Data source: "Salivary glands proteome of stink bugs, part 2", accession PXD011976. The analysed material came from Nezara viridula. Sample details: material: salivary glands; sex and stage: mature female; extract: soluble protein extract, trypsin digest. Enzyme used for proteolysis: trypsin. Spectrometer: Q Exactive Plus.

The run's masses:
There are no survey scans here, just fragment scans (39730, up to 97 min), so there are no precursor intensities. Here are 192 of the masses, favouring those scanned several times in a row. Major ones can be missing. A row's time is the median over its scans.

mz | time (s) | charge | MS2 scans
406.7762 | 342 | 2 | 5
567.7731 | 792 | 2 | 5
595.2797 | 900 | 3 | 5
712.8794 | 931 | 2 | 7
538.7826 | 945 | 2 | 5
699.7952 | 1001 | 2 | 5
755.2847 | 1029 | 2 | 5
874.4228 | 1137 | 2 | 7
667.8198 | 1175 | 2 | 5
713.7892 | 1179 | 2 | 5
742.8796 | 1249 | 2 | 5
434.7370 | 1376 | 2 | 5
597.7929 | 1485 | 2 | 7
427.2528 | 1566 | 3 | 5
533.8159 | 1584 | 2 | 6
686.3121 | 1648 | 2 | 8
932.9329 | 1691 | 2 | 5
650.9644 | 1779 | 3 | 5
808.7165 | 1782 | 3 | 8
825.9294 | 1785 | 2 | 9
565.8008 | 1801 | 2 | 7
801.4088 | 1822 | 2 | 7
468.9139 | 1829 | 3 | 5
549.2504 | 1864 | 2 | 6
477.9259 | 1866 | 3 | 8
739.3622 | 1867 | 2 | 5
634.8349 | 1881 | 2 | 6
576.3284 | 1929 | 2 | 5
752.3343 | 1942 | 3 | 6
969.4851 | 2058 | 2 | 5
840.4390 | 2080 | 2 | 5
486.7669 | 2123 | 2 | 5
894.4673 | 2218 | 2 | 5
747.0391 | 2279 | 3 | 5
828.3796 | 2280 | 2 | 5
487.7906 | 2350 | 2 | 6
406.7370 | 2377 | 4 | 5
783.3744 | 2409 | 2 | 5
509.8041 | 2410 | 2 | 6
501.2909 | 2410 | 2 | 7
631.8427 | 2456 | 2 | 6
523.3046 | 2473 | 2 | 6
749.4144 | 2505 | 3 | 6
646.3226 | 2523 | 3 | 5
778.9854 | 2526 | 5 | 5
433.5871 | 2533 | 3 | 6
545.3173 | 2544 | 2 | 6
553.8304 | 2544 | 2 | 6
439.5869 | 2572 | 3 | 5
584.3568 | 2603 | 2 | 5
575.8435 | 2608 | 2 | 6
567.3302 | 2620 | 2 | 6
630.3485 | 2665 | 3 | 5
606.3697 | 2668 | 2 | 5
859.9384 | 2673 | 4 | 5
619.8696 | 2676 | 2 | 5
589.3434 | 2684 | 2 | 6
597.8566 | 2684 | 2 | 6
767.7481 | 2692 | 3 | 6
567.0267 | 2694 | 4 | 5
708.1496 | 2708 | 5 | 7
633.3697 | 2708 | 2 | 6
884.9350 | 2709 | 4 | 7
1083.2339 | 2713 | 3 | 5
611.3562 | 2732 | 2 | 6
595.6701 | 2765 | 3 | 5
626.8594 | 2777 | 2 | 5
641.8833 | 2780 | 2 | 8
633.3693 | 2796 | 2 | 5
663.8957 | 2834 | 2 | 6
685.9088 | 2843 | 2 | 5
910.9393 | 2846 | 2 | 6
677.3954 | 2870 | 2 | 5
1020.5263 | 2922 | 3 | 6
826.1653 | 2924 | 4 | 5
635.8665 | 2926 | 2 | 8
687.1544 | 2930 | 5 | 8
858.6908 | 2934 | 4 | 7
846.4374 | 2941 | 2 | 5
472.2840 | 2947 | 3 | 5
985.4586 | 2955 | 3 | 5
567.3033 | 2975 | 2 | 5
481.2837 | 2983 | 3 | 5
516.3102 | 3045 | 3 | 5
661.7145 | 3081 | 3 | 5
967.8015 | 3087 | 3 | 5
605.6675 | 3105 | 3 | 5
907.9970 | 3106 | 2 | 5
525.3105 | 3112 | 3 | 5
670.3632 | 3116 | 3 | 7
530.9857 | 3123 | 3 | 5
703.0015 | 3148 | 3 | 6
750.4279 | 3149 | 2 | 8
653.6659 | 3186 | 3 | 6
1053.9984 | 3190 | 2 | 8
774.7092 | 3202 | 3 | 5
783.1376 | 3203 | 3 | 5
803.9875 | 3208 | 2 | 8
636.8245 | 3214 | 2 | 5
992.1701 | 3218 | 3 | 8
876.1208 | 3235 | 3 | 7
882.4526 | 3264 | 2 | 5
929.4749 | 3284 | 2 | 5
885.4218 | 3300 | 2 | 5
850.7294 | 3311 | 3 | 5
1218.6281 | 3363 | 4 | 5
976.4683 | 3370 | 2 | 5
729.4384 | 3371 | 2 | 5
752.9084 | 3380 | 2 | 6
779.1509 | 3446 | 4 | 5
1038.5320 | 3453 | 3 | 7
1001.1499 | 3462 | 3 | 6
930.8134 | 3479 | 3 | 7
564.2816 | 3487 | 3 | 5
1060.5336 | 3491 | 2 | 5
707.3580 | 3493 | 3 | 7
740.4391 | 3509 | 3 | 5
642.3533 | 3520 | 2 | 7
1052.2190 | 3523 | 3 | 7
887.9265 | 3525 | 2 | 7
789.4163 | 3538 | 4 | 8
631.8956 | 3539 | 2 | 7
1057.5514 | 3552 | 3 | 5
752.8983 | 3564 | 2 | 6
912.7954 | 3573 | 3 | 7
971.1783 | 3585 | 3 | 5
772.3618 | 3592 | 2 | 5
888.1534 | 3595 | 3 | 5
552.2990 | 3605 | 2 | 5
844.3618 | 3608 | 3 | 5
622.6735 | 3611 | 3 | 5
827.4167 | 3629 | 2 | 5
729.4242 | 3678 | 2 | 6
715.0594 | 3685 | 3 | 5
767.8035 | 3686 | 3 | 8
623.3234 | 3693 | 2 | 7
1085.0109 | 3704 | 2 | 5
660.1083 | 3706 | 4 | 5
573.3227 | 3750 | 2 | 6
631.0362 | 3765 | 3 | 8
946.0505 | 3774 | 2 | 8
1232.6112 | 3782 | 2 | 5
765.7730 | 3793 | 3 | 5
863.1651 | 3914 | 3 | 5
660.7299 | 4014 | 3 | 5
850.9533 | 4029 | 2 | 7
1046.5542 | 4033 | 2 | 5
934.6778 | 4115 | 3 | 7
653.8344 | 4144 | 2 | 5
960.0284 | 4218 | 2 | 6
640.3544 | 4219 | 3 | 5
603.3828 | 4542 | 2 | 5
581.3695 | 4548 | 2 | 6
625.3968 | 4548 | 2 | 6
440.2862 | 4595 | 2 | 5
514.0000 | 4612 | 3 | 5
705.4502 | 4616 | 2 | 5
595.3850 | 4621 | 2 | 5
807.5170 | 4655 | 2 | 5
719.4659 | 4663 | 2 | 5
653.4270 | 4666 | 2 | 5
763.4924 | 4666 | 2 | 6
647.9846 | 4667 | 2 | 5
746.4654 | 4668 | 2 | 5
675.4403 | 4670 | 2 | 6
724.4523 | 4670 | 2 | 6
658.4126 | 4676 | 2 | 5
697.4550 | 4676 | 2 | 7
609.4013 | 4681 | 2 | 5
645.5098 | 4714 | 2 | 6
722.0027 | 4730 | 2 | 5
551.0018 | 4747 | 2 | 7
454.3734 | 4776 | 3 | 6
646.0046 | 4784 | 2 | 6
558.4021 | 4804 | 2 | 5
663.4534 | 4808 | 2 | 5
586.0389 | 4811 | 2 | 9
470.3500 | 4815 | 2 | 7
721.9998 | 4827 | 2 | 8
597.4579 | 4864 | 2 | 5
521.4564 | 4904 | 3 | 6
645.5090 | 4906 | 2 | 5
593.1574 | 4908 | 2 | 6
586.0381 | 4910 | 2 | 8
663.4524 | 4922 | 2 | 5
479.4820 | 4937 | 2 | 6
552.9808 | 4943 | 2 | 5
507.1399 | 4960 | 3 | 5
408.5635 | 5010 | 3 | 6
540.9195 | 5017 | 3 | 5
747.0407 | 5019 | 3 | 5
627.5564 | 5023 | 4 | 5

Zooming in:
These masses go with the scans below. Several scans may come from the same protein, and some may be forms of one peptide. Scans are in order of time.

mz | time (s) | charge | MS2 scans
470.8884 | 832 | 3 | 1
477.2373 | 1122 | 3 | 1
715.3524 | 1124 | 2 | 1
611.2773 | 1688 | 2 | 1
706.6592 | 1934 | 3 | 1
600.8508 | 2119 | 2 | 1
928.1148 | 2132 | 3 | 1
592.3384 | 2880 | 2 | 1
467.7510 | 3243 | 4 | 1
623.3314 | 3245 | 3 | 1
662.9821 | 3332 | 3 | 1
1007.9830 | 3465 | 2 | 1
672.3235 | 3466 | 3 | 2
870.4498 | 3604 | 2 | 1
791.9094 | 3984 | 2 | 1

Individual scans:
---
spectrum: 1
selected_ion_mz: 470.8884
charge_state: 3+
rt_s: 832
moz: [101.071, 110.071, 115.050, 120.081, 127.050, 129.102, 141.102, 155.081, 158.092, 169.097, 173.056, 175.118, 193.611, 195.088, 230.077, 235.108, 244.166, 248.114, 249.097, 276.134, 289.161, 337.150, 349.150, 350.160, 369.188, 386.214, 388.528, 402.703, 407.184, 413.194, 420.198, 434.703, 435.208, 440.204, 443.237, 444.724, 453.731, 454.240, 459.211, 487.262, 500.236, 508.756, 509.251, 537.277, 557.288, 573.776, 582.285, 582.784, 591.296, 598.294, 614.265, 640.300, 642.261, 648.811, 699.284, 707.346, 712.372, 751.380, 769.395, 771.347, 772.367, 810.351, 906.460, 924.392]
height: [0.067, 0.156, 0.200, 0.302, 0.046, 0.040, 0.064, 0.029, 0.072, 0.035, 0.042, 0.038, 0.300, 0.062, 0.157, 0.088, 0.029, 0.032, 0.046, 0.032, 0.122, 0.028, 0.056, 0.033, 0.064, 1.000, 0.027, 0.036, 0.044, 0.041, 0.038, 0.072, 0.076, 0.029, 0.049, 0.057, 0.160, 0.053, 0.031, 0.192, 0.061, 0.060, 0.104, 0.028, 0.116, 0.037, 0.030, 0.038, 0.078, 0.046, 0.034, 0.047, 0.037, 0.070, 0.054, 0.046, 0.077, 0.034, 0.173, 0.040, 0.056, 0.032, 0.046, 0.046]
First choice: GGDFQHGPQTPGGR [almost certain, 99%]
Protein: Uncharacterized protein (NEZAVI_LOCUS235, A0A9P0GWJ9)
Assignments:
101.071 immonium Q
110.071 immonium H
115.050 b2
120.081 immonium F
155.081 int GP
158.092 y1-NH3
173.056 int GD
175.118 y1
193.611 y4^2+
195.088 int HG
230.077 b3
276.134 int FQ
289.161 y3
369.188 y4-NH3
386.214 y4
413.194 int FQH
420.198 int QHGP
444.724 y9-H2O^2+
453.731 y9^2+
487.262 y5
508.756 y10-H2O^2+
509.251 y10-NH3^2+
582.285 y11-H2O^2+
582.784 y11-NH3^2+
591.296 y11^2+
598.294 y6-NH3
614.265 a6
640.300 y12-NH3^2+
642.261 b6
648.811 y12^2+
699.284 b7
712.372 y7
751.380 y8-H2O
769.395 y8
906.460 y9
924.392 b9

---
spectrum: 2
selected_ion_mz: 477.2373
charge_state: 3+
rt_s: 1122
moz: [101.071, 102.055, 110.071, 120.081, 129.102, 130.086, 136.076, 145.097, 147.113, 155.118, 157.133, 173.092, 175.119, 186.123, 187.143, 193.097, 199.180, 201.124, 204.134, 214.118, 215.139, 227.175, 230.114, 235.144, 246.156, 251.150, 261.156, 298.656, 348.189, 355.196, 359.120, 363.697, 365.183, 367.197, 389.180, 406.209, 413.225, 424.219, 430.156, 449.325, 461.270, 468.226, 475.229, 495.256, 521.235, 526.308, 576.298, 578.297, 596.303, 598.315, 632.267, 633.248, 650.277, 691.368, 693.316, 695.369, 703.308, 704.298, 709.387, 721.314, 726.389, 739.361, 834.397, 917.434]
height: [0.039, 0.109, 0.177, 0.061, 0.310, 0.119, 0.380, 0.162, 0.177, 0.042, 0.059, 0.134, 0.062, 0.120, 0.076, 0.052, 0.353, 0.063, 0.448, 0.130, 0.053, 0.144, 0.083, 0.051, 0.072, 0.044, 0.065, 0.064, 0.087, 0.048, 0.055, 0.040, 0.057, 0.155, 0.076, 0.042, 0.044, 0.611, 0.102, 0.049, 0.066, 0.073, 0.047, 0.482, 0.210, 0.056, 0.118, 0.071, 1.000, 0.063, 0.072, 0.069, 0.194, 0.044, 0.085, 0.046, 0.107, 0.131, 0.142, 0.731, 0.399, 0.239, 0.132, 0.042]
First choice: KYNDEAITAGYGK [almost certain, 99%]
Protein: Uncharacterized protein (NEZAVI_LOCUS235, A0A9P0GWJ9)
Assignments:
102.055 immonium E
129.102 y1-H2O
130.086 y1-NH3
136.076 immonium Y
145.097 int TA-CO
147.113 y1
173.092 int TA
186.123 y2-H2O
187.143 int IT-CO
204.134 y2
215.139 int IT
230.114 int TAG
298.656 y6^2+
355.196 y7^2+
359.120 int NDE
367.197 y3
389.180 b3-NH3
406.209 b3
424.219 y4
430.156 int NDEA
468.226 b8^2+
495.256 y5
521.235 b4
578.297 y6-H2O
596.303 y6
632.267 b5-H2O
633.248 b5-NH3
650.277 b5
693.316 a6
703.308 b6-H2O
709.387 y7
721.314 b6
834.397 b7
917.434 b8-H2O

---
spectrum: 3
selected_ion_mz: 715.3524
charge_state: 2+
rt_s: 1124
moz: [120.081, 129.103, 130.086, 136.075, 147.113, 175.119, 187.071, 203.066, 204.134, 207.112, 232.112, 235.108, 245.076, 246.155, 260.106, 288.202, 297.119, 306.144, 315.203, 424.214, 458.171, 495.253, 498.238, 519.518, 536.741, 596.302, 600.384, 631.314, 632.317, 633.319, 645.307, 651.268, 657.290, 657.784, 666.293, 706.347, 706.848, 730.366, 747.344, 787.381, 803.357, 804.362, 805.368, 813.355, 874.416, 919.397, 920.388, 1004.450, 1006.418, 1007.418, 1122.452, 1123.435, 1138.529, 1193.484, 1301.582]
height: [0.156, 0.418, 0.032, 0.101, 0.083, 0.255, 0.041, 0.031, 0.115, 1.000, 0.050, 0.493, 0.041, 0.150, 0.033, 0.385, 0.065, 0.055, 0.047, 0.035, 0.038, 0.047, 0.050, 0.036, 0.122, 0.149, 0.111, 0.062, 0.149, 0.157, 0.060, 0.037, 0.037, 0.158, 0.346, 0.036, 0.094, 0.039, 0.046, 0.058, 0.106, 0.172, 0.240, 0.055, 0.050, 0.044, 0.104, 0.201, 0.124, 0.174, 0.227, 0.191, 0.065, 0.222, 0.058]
The same neutral mass as scan 2, in a different charge state and at about the same time. Shared peaks include that scan's y1, y2, y4, y5 and y6.
First choice: KYNDEAITAGYGK [highly likely, 90%]
Protein: Uncharacterized protein (NEZAVI_LOCUS235, A0A9P0GWJ9)
Assignments:
129.103 y1-H2O
130.086 y1-NH3
136.075 immonium Y
147.113 y1
204.134 y2
424.214 y4
495.253 y5
596.302 y6
706.347 p-H2O^2+
706.848 p-NH3^2+
1138.529 y11
1301.582 y12

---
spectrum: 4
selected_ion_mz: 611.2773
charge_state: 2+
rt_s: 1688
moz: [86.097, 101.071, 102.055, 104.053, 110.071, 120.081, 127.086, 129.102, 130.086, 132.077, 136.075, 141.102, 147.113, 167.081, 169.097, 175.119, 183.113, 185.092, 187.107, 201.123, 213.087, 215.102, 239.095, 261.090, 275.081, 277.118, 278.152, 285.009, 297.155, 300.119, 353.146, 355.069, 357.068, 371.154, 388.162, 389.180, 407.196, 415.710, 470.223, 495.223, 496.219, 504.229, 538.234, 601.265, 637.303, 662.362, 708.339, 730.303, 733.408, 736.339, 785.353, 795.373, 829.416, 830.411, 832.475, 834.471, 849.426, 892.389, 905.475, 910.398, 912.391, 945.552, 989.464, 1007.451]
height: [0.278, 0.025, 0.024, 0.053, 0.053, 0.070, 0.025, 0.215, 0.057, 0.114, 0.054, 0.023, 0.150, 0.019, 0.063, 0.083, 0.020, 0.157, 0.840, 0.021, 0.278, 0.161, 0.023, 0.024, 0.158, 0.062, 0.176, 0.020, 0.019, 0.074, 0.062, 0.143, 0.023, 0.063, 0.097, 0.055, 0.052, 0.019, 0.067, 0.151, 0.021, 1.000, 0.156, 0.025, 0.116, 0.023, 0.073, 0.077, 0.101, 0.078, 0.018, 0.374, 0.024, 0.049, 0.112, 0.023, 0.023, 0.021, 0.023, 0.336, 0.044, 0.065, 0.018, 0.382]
First choice: DVPDSAVMEMK [almost certain, 99%]
Protein: Uncharacterized protein (NEZAVI_LOCUS235, A0A9P0GWJ9)
Assignments:
102.055 immonium E
104.053 immonium M
129.102 y1-H2O
130.086 y1-NH3
147.113 y1
185.092 int PD-CO
187.107 a2
213.087 int PD
215.102 b2
261.090 int ME
278.152 y2
300.119 int PDS
371.154 int PDSA
389.180 y3-H2O
407.196 y3
470.223 int PDSAV
495.223 y9-H2O^2+
504.229 y9^2+
538.234 y4
601.265 int PDSAVM
637.303 y5
708.339 y6
795.373 y7
892.389 y8-H2O
910.398 y8
1007.451 y9

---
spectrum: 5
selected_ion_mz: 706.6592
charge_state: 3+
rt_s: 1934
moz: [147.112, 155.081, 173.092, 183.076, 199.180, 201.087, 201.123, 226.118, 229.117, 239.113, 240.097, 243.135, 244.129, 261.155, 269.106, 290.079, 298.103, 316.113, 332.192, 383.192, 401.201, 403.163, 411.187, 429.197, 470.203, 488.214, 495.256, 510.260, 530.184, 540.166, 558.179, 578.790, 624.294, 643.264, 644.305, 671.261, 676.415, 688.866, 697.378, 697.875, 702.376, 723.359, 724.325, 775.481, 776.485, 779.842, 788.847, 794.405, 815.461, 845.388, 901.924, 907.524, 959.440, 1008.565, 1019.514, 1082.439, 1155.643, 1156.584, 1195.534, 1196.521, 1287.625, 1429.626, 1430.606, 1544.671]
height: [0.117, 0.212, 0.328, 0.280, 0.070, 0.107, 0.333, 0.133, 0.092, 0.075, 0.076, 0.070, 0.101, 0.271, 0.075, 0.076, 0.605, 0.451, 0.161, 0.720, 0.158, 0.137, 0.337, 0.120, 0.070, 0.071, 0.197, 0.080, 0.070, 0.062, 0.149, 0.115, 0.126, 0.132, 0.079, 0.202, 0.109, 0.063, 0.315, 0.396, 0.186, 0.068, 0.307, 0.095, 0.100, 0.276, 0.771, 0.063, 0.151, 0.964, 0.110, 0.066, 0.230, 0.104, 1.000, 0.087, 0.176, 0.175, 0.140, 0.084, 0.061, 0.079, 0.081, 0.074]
First choice: EADIIEC[+57.0215]MHPQAVEYANK [almost certain, 99%]
Protein: GH26 domain-containing protein (NEZAVI_LOCUS689, A0A9P0GZI8)
Assignments:
147.112 y1
173.092 a2
183.076 b2-H2O
201.087 b2
201.123 int DI-CO
226.118 int PQ
229.117 int DI
243.135 int IE
244.129 y2-NH3
261.155 y2
269.106 int MH
290.079 int EC[+57.0215]
298.103 b3-H2O
316.113 b3
332.192 y3
401.201 a4
403.163 int IEC[+57.0215]
411.187 b4-H2O
429.197 b4
495.256 y4
510.260 y9^2+
558.179 int EC[+57.0215]MH
578.790 y10^2+
624.294 y5
644.305 y11^2+
723.359 y6
724.325 y12^2+
779.842 y13-H2O^2+
788.847 y13^2+
794.405 y7
845.388 y14^2+
901.924 y15^2+
959.440 y16^2+
1019.514 y9
1429.626 y12-H2O
1430.606 y12-NH3

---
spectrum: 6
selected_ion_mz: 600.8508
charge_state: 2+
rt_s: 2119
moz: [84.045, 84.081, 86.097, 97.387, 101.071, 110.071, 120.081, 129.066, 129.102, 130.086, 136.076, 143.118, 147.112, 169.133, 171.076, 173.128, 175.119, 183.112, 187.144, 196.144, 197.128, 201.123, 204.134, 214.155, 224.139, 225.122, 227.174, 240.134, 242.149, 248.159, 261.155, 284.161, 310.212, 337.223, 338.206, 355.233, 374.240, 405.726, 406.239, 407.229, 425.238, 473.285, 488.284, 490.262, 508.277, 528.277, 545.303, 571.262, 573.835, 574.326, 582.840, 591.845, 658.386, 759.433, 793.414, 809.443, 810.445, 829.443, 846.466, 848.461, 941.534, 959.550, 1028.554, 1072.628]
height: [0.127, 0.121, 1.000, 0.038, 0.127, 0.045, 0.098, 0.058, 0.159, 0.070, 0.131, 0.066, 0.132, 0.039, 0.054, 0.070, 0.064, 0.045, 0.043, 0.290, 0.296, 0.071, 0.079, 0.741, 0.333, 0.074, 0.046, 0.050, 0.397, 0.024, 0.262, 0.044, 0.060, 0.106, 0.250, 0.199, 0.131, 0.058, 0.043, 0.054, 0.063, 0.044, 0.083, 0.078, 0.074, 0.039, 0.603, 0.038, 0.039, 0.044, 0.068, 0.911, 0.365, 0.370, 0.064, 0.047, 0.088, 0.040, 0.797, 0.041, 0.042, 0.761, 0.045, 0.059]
First choice: QLLSTLGNLGGK [almost certain, 99%]
Protein: GH26 domain-containing protein (NEZAVI_LOCUS689, A0A9P0GZI8)
Assignments:
84.045 immonium Q-NH3
84.081 immonium K-NH3
86.097 immonium L/I
101.071 a1
129.102 y1-H2O
130.086 y1-NH3
147.112 y1
173.128 int LS-CO
183.112 int LS-H2O
201.123 int LS
204.134 y2
214.155 a2
224.139 b2-H2O
225.122 b2-NH3
227.174 int LL
242.149 b2
261.155 y3
337.223 b3-H2O
338.206 b3-NH3
355.233 b3
374.240 y4
425.238 b4-NH3
488.284 y5
528.277 y6-NH3
545.303 y6
591.845 p-H2O^2+
658.386 y7
759.433 y8
809.443 b8-H2O
829.443 y9-NH3
846.466 y9
941.534 y10-H2O
959.550 y10
1072.628 y11

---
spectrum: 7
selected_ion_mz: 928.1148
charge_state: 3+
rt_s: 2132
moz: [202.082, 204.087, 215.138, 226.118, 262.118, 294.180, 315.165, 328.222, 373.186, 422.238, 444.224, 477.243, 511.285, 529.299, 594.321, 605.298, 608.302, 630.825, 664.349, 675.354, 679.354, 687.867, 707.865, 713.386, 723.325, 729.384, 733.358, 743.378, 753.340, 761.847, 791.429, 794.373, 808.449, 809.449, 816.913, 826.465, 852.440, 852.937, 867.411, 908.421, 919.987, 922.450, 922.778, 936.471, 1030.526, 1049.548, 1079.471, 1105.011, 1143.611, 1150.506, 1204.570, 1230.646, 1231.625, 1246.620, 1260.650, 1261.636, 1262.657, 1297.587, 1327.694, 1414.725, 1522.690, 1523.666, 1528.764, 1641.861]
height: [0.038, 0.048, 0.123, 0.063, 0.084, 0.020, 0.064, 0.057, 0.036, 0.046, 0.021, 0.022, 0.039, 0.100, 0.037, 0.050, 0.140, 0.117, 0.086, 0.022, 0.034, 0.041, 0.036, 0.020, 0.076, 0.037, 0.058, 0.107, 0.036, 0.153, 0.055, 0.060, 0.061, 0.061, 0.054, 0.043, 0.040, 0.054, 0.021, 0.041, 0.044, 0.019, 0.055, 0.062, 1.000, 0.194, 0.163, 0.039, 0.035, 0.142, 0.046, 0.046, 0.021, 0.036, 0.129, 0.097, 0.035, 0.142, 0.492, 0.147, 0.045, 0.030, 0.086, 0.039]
First choice: GGFITVSHHLPNPQFAGNNAN[+0.9840]GEGAFK [almost certain, 99%]
Protein: GH26 domain-containing protein (NEZAVI_LOCUS689, A0A9P0GZI8)
Assignments:
215.138 int IT
226.118 int PQ
262.118 b3
294.180 y2
373.186 int PQF
422.238 y4
444.224 int PQFA
608.302 y6
630.825 b12^2+
679.354 b13^2+
723.325 y7
743.378 b14^2+
753.340 y15-NH3^2+
761.847 y15^2+
794.373 y8
816.913 b15^2+
852.440 b16^2+
852.937 b16^2+ 13C
867.411 y17^2+
908.421 y9
922.450 p-NH3^3+
922.778 p-NH3^3+ 13C
936.471 b9
1030.526 b20^2+
1049.548 b10
1079.471 y11
1150.506 y12
1204.570 y23^2+
1260.650 b12
1297.587 y13
1522.690 y15

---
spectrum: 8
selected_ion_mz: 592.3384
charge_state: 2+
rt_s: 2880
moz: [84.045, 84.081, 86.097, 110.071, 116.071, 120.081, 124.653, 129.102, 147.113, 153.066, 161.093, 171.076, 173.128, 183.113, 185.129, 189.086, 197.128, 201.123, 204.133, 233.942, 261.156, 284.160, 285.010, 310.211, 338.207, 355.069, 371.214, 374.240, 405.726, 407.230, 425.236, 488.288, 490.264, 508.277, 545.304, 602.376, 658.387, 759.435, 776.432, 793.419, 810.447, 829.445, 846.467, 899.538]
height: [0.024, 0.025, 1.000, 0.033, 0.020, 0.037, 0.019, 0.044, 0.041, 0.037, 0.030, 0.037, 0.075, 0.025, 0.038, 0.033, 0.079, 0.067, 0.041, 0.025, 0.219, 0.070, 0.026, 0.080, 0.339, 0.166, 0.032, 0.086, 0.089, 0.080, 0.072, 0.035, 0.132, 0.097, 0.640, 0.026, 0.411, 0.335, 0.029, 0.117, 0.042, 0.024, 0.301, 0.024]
Relative to scan 6, the neutral mass is about 17.02 Da lighter. Recurring here: that scan's y2, y3, y4, y5, y6, y7, y8 and y9. Shifted by that mass: scan 6's b3 to 338.207.
First choice: [-17.0265]-QLLSTLGNLGGK [almost certain, 99%]
Protein: GH26 domain-containing protein (NEZAVI_LOCUS689, A0A9P0GZI8)
Assignments:
84.045 a1
84.081 immonium K-NH3
86.097 immonium L/I
129.102 y1-H2O
147.113 y1
161.093 int ST-CO
171.076 int ST-H2O
173.128 int LS-CO
183.113 int LS-H2O
189.086 int ST
197.128 a2
201.123 int LS
204.133 y2
261.156 y3
310.211 a3
338.207 b3
371.214 y8-H2O^2+
374.240 y4
407.230 b4-H2O
425.236 b4
488.288 y5
508.277 b5-H2O
545.304 y6
658.387 y7
759.435 y8
829.445 y9-NH3
846.467 y9

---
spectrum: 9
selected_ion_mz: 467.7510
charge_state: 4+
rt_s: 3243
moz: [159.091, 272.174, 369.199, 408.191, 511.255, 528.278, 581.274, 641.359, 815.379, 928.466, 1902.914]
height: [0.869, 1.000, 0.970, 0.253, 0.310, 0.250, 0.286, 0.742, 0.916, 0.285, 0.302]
First choice: KGLDNLLWIFSPDHGR [highly likely, 90%]
Protein: GH26 domain-containing protein (NEZAVI_LOCUS689, A0A9P0GZI8)
Assignments:
159.091 immonium W
369.199 y3
408.191 y7^2+
511.255 b5-NH3
528.278 b5
581.274 y5
641.359 b6
815.379 y7
928.466 y8

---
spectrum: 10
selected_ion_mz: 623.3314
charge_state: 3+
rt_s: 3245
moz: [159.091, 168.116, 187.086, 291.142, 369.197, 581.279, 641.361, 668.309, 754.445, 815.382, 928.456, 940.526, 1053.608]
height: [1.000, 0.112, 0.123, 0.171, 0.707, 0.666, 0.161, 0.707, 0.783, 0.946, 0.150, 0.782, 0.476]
Same neutral mass as scan 9, in a different charge state and at about the same time. The peaks in common include that scan's b6, y3, y5, y7 and y8.
First choice: KGLDNLLWIFSPDHGR [highly likely, 90%]
Protein: GH26 domain-containing protein (NEZAVI_LOCUS689, A0A9P0GZI8)
Assignments:
159.091 immonium W
168.116 b2-H2O
291.142 y5^2+
369.197 y3
581.279 y5
641.361 b6
668.309 y6
754.445 b7
815.382 y7
928.456 y8
940.526 b8
1053.608 b9

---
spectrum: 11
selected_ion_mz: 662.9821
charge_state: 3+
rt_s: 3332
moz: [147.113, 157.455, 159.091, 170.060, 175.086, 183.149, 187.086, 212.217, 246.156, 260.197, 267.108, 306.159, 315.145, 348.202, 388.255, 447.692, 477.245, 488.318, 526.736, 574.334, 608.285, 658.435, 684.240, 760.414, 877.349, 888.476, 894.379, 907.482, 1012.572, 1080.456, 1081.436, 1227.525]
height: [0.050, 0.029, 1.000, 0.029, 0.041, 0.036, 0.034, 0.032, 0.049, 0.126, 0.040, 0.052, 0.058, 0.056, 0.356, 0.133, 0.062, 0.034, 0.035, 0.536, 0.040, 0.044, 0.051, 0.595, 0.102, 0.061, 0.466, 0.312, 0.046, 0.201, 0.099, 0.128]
First choice: PLHEMNGDWFWWGALK [almost certain, 99%]
Protein: GH26 domain-containing protein (NEZAVI_LOCUS689, A0A9P0GZI8)
Assignments:
147.113 y1
159.091 immonium W
183.149 a2
260.197 y2
267.108 int HE
315.145 int WGA
348.202 b3
388.255 y4
447.692 b8^2+
477.245 b4
574.334 y5
608.285 b5
760.414 y6
877.349 b8-NH3
894.379 b8
907.482 y7
1080.456 b9
1227.525 b10

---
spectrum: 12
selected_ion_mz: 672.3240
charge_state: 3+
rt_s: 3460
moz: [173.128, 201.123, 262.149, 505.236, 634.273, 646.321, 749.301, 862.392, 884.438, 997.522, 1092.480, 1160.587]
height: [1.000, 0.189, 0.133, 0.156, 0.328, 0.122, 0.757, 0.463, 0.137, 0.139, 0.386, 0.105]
First choice: SIFSEVIFTELDENESR [highly likely, 90%]
Protein: Uncharacterized protein (NEZAVI_LOCUS235, A0A9P0GWJ9)
Assignments:
173.128 a2
201.123 b2
262.149 y2
505.236 y4
634.273 y5
749.301 y6
862.392 y7
1092.480 y9

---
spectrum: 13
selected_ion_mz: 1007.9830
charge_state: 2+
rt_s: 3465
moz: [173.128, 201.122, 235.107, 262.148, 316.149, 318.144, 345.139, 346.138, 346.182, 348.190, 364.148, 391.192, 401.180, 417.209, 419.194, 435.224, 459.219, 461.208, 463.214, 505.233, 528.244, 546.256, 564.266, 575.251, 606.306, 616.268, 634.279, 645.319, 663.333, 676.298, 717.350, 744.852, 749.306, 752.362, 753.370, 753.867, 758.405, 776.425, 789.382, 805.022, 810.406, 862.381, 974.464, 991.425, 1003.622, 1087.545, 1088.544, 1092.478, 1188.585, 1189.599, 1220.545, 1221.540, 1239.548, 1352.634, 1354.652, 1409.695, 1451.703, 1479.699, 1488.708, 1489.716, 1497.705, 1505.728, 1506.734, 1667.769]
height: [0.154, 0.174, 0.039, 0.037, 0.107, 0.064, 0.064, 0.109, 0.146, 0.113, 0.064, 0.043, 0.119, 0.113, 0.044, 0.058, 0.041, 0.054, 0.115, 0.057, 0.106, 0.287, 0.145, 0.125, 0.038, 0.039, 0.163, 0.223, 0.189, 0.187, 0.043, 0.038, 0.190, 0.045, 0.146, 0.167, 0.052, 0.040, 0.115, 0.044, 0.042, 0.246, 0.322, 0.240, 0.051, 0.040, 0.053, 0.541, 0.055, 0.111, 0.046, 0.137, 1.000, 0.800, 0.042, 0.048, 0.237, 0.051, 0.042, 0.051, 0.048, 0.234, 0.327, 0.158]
The same neutral mass as scan 12, at another charge and at about the same time. The peaks in common include that scan's b2, y2, y4, y5, y6, y7 and y9.
First choice: SIFSEVIFTELDENESR [almost certain, 99%]
Protein: Uncharacterized protein (NEZAVI_LOCUS235, A0A9P0GWJ9)
Assignments:
173.128 a2
201.122 b2
235.107 int FS
262.148 y2
316.149 int SEV
346.138 int FSE-H2O
348.190 b3
364.148 int FSE
391.192 y3
417.209 b4-H2O
435.224 b4
505.233 y4
546.256 b5-H2O
564.266 b5
616.268 y5-H2O
634.279 y5
645.319 b6-H2O
663.333 b6
717.350 y12-H2O^2+
749.306 y6
758.405 b7-H2O
776.425 b7
862.381 y7
991.425 y8
1092.478 y9
1221.540 y10-H2O
1239.548 y10
1352.634 y11
1451.703 y12
1667.769 y14

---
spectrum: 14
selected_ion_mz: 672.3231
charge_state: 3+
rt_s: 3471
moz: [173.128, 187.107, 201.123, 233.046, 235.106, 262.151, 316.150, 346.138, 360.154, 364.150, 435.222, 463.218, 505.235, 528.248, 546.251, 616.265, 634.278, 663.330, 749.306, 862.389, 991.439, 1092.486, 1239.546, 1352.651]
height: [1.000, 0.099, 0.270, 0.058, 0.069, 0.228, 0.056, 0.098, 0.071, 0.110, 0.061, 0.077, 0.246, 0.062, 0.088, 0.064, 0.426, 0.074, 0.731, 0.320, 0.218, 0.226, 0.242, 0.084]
Same precursor as scan 12 and at about the same time. Recurring here: scan 12's b2, y2, y4, y5, y6, y7 and y9.
First choice: SIFSEVIFTELDENESR [almost certain, 99%]
Protein: Uncharacterized protein (NEZAVI_LOCUS235, A0A9P0GWJ9)
Assignments:
173.128 a2
201.123 b2
235.106 int FS
262.151 y2
316.150 int SEV
346.138 int FSE-H2O
364.150 int FSE
435.222 b4
463.218 int FSEV
505.235 y4
546.251 b5-H2O
616.265 y5-H2O
634.278 y5
663.330 b6
749.306 y6
862.389 y7
991.439 y8
1092.486 y9
1239.546 y10

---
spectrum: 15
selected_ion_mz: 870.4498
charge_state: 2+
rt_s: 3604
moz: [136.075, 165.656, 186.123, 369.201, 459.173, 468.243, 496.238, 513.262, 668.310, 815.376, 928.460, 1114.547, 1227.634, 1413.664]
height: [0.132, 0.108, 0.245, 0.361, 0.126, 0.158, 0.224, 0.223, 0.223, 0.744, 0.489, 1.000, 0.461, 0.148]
Compared with scan 10, the neutral mass is about 128.09 Da lighter. The peaks in common include scan 10's y3, y6, y7 and y8. Shifted by that mass: that scan's b6 to 513.262 (b5 here).
First choice: GLDNLLWIFSPDHGR [highly likely, 90%]
Protein: GH26 domain-containing protein (NEZAVI_LOCUS689, A0A9P0GZI8)
Assignments:
369.201 y3
496.238 b5-NH3
513.262 b5
668.310 y6
815.376 y7
928.460 y8
1114.547 y9
1227.634 y10

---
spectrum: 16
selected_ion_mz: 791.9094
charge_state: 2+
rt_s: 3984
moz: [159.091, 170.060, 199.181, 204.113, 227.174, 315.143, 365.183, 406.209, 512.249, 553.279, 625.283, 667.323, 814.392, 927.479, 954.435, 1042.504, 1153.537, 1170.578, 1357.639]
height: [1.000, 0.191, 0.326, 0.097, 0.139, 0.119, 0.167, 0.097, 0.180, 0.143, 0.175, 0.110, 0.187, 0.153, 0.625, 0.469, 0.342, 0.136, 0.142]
First choice: LLWQDLFNFMQK [almost certain, 99%]
Protein: GH26 domain-containing protein (NEZAVI_LOCUS689, A0A9P0GZI8)
Assignments:
159.091 immonium W
199.181 a2
227.174 b2
315.143 int WQ
406.209 y3
553.279 y4
667.323 y5
814.392 y6
927.479 y7
1042.504 y8
1153.537 y9-NH3
1170.578 y9

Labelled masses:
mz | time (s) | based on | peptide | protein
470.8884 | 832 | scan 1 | GGDFQHGPQTPGGR | Uncharacterized protein (A0A9P0GWJ9)
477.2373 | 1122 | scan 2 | KYNDEAITAGYGK | Uncharacterized protein (A0A9P0GWJ9)
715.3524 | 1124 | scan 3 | KYNDEAITAGYGK | Uncharacterized protein (A0A9P0GWJ9)
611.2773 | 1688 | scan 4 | DVPDSAVMEMK | Uncharacterized protein (A0A9P0GWJ9)
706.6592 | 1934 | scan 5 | EADIIEC[+57.0215]MHPQAVEYANK | GH26 domain-containing protein (A0A9P0GZI8)
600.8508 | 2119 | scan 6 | QLLSTLGNLGGK | GH26 domain-containing protein (A0A9P0GZI8)
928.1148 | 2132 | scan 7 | GGFITVSHHLPNPQFAGNNAN[+0.9840]GEGAFK | GH26 domain-containing protein (A0A9P0GZI8)
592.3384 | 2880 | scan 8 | [-17.0265]-QLLSTLGNLGGK | GH26 domain-containing protein (A0A9P0GZI8)
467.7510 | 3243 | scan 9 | KGLDNLLWIFSPDHGR | GH26 domain-containing protein (A0A9P0GZI8)
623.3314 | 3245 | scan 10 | KGLDNLLWIFSPDHGR | GH26 domain-containing protein (A0A9P0GZI8)
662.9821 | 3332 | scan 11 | PLHEMNGDWFWWGALK | GH26 domain-containing protein (A0A9P0GZI8)
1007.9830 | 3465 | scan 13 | SIFSEVIFTELDENESR | Uncharacterized protein (A0A9P0GWJ9)
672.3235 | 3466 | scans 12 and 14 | SIFSEVIFTELDENESR | Uncharacterized protein (A0A9P0GWJ9)
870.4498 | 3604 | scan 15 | GLDNLLWIFSPDHGR | GH26 domain-containing protein (A0A9P0GZI8)
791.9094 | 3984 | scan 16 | LLWQDLFNFMQK | GH26 domain-containing protein (A0A9P0GZI8)

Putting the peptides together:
- Scans 1, 2, 3, 4, 12, 13 and 14: 4 peptides of Uncharacterized protein (NEZAVI_LOCUS235, A0A9P0GWJ9). These scans cover residues 597-607, 616-632, 637-649 and 662-675 of its 971 residues.
- Scans 5, 6, 7, 8, 9, 10, 11, 15 and 16: 7 peptides of GH26 domain-containing protein (NEZAVI_LOCUS689, A0A9P0GZI8). These scans cover residues 42-53, 106-150, 197-212 and 226-253 of its 359 residues.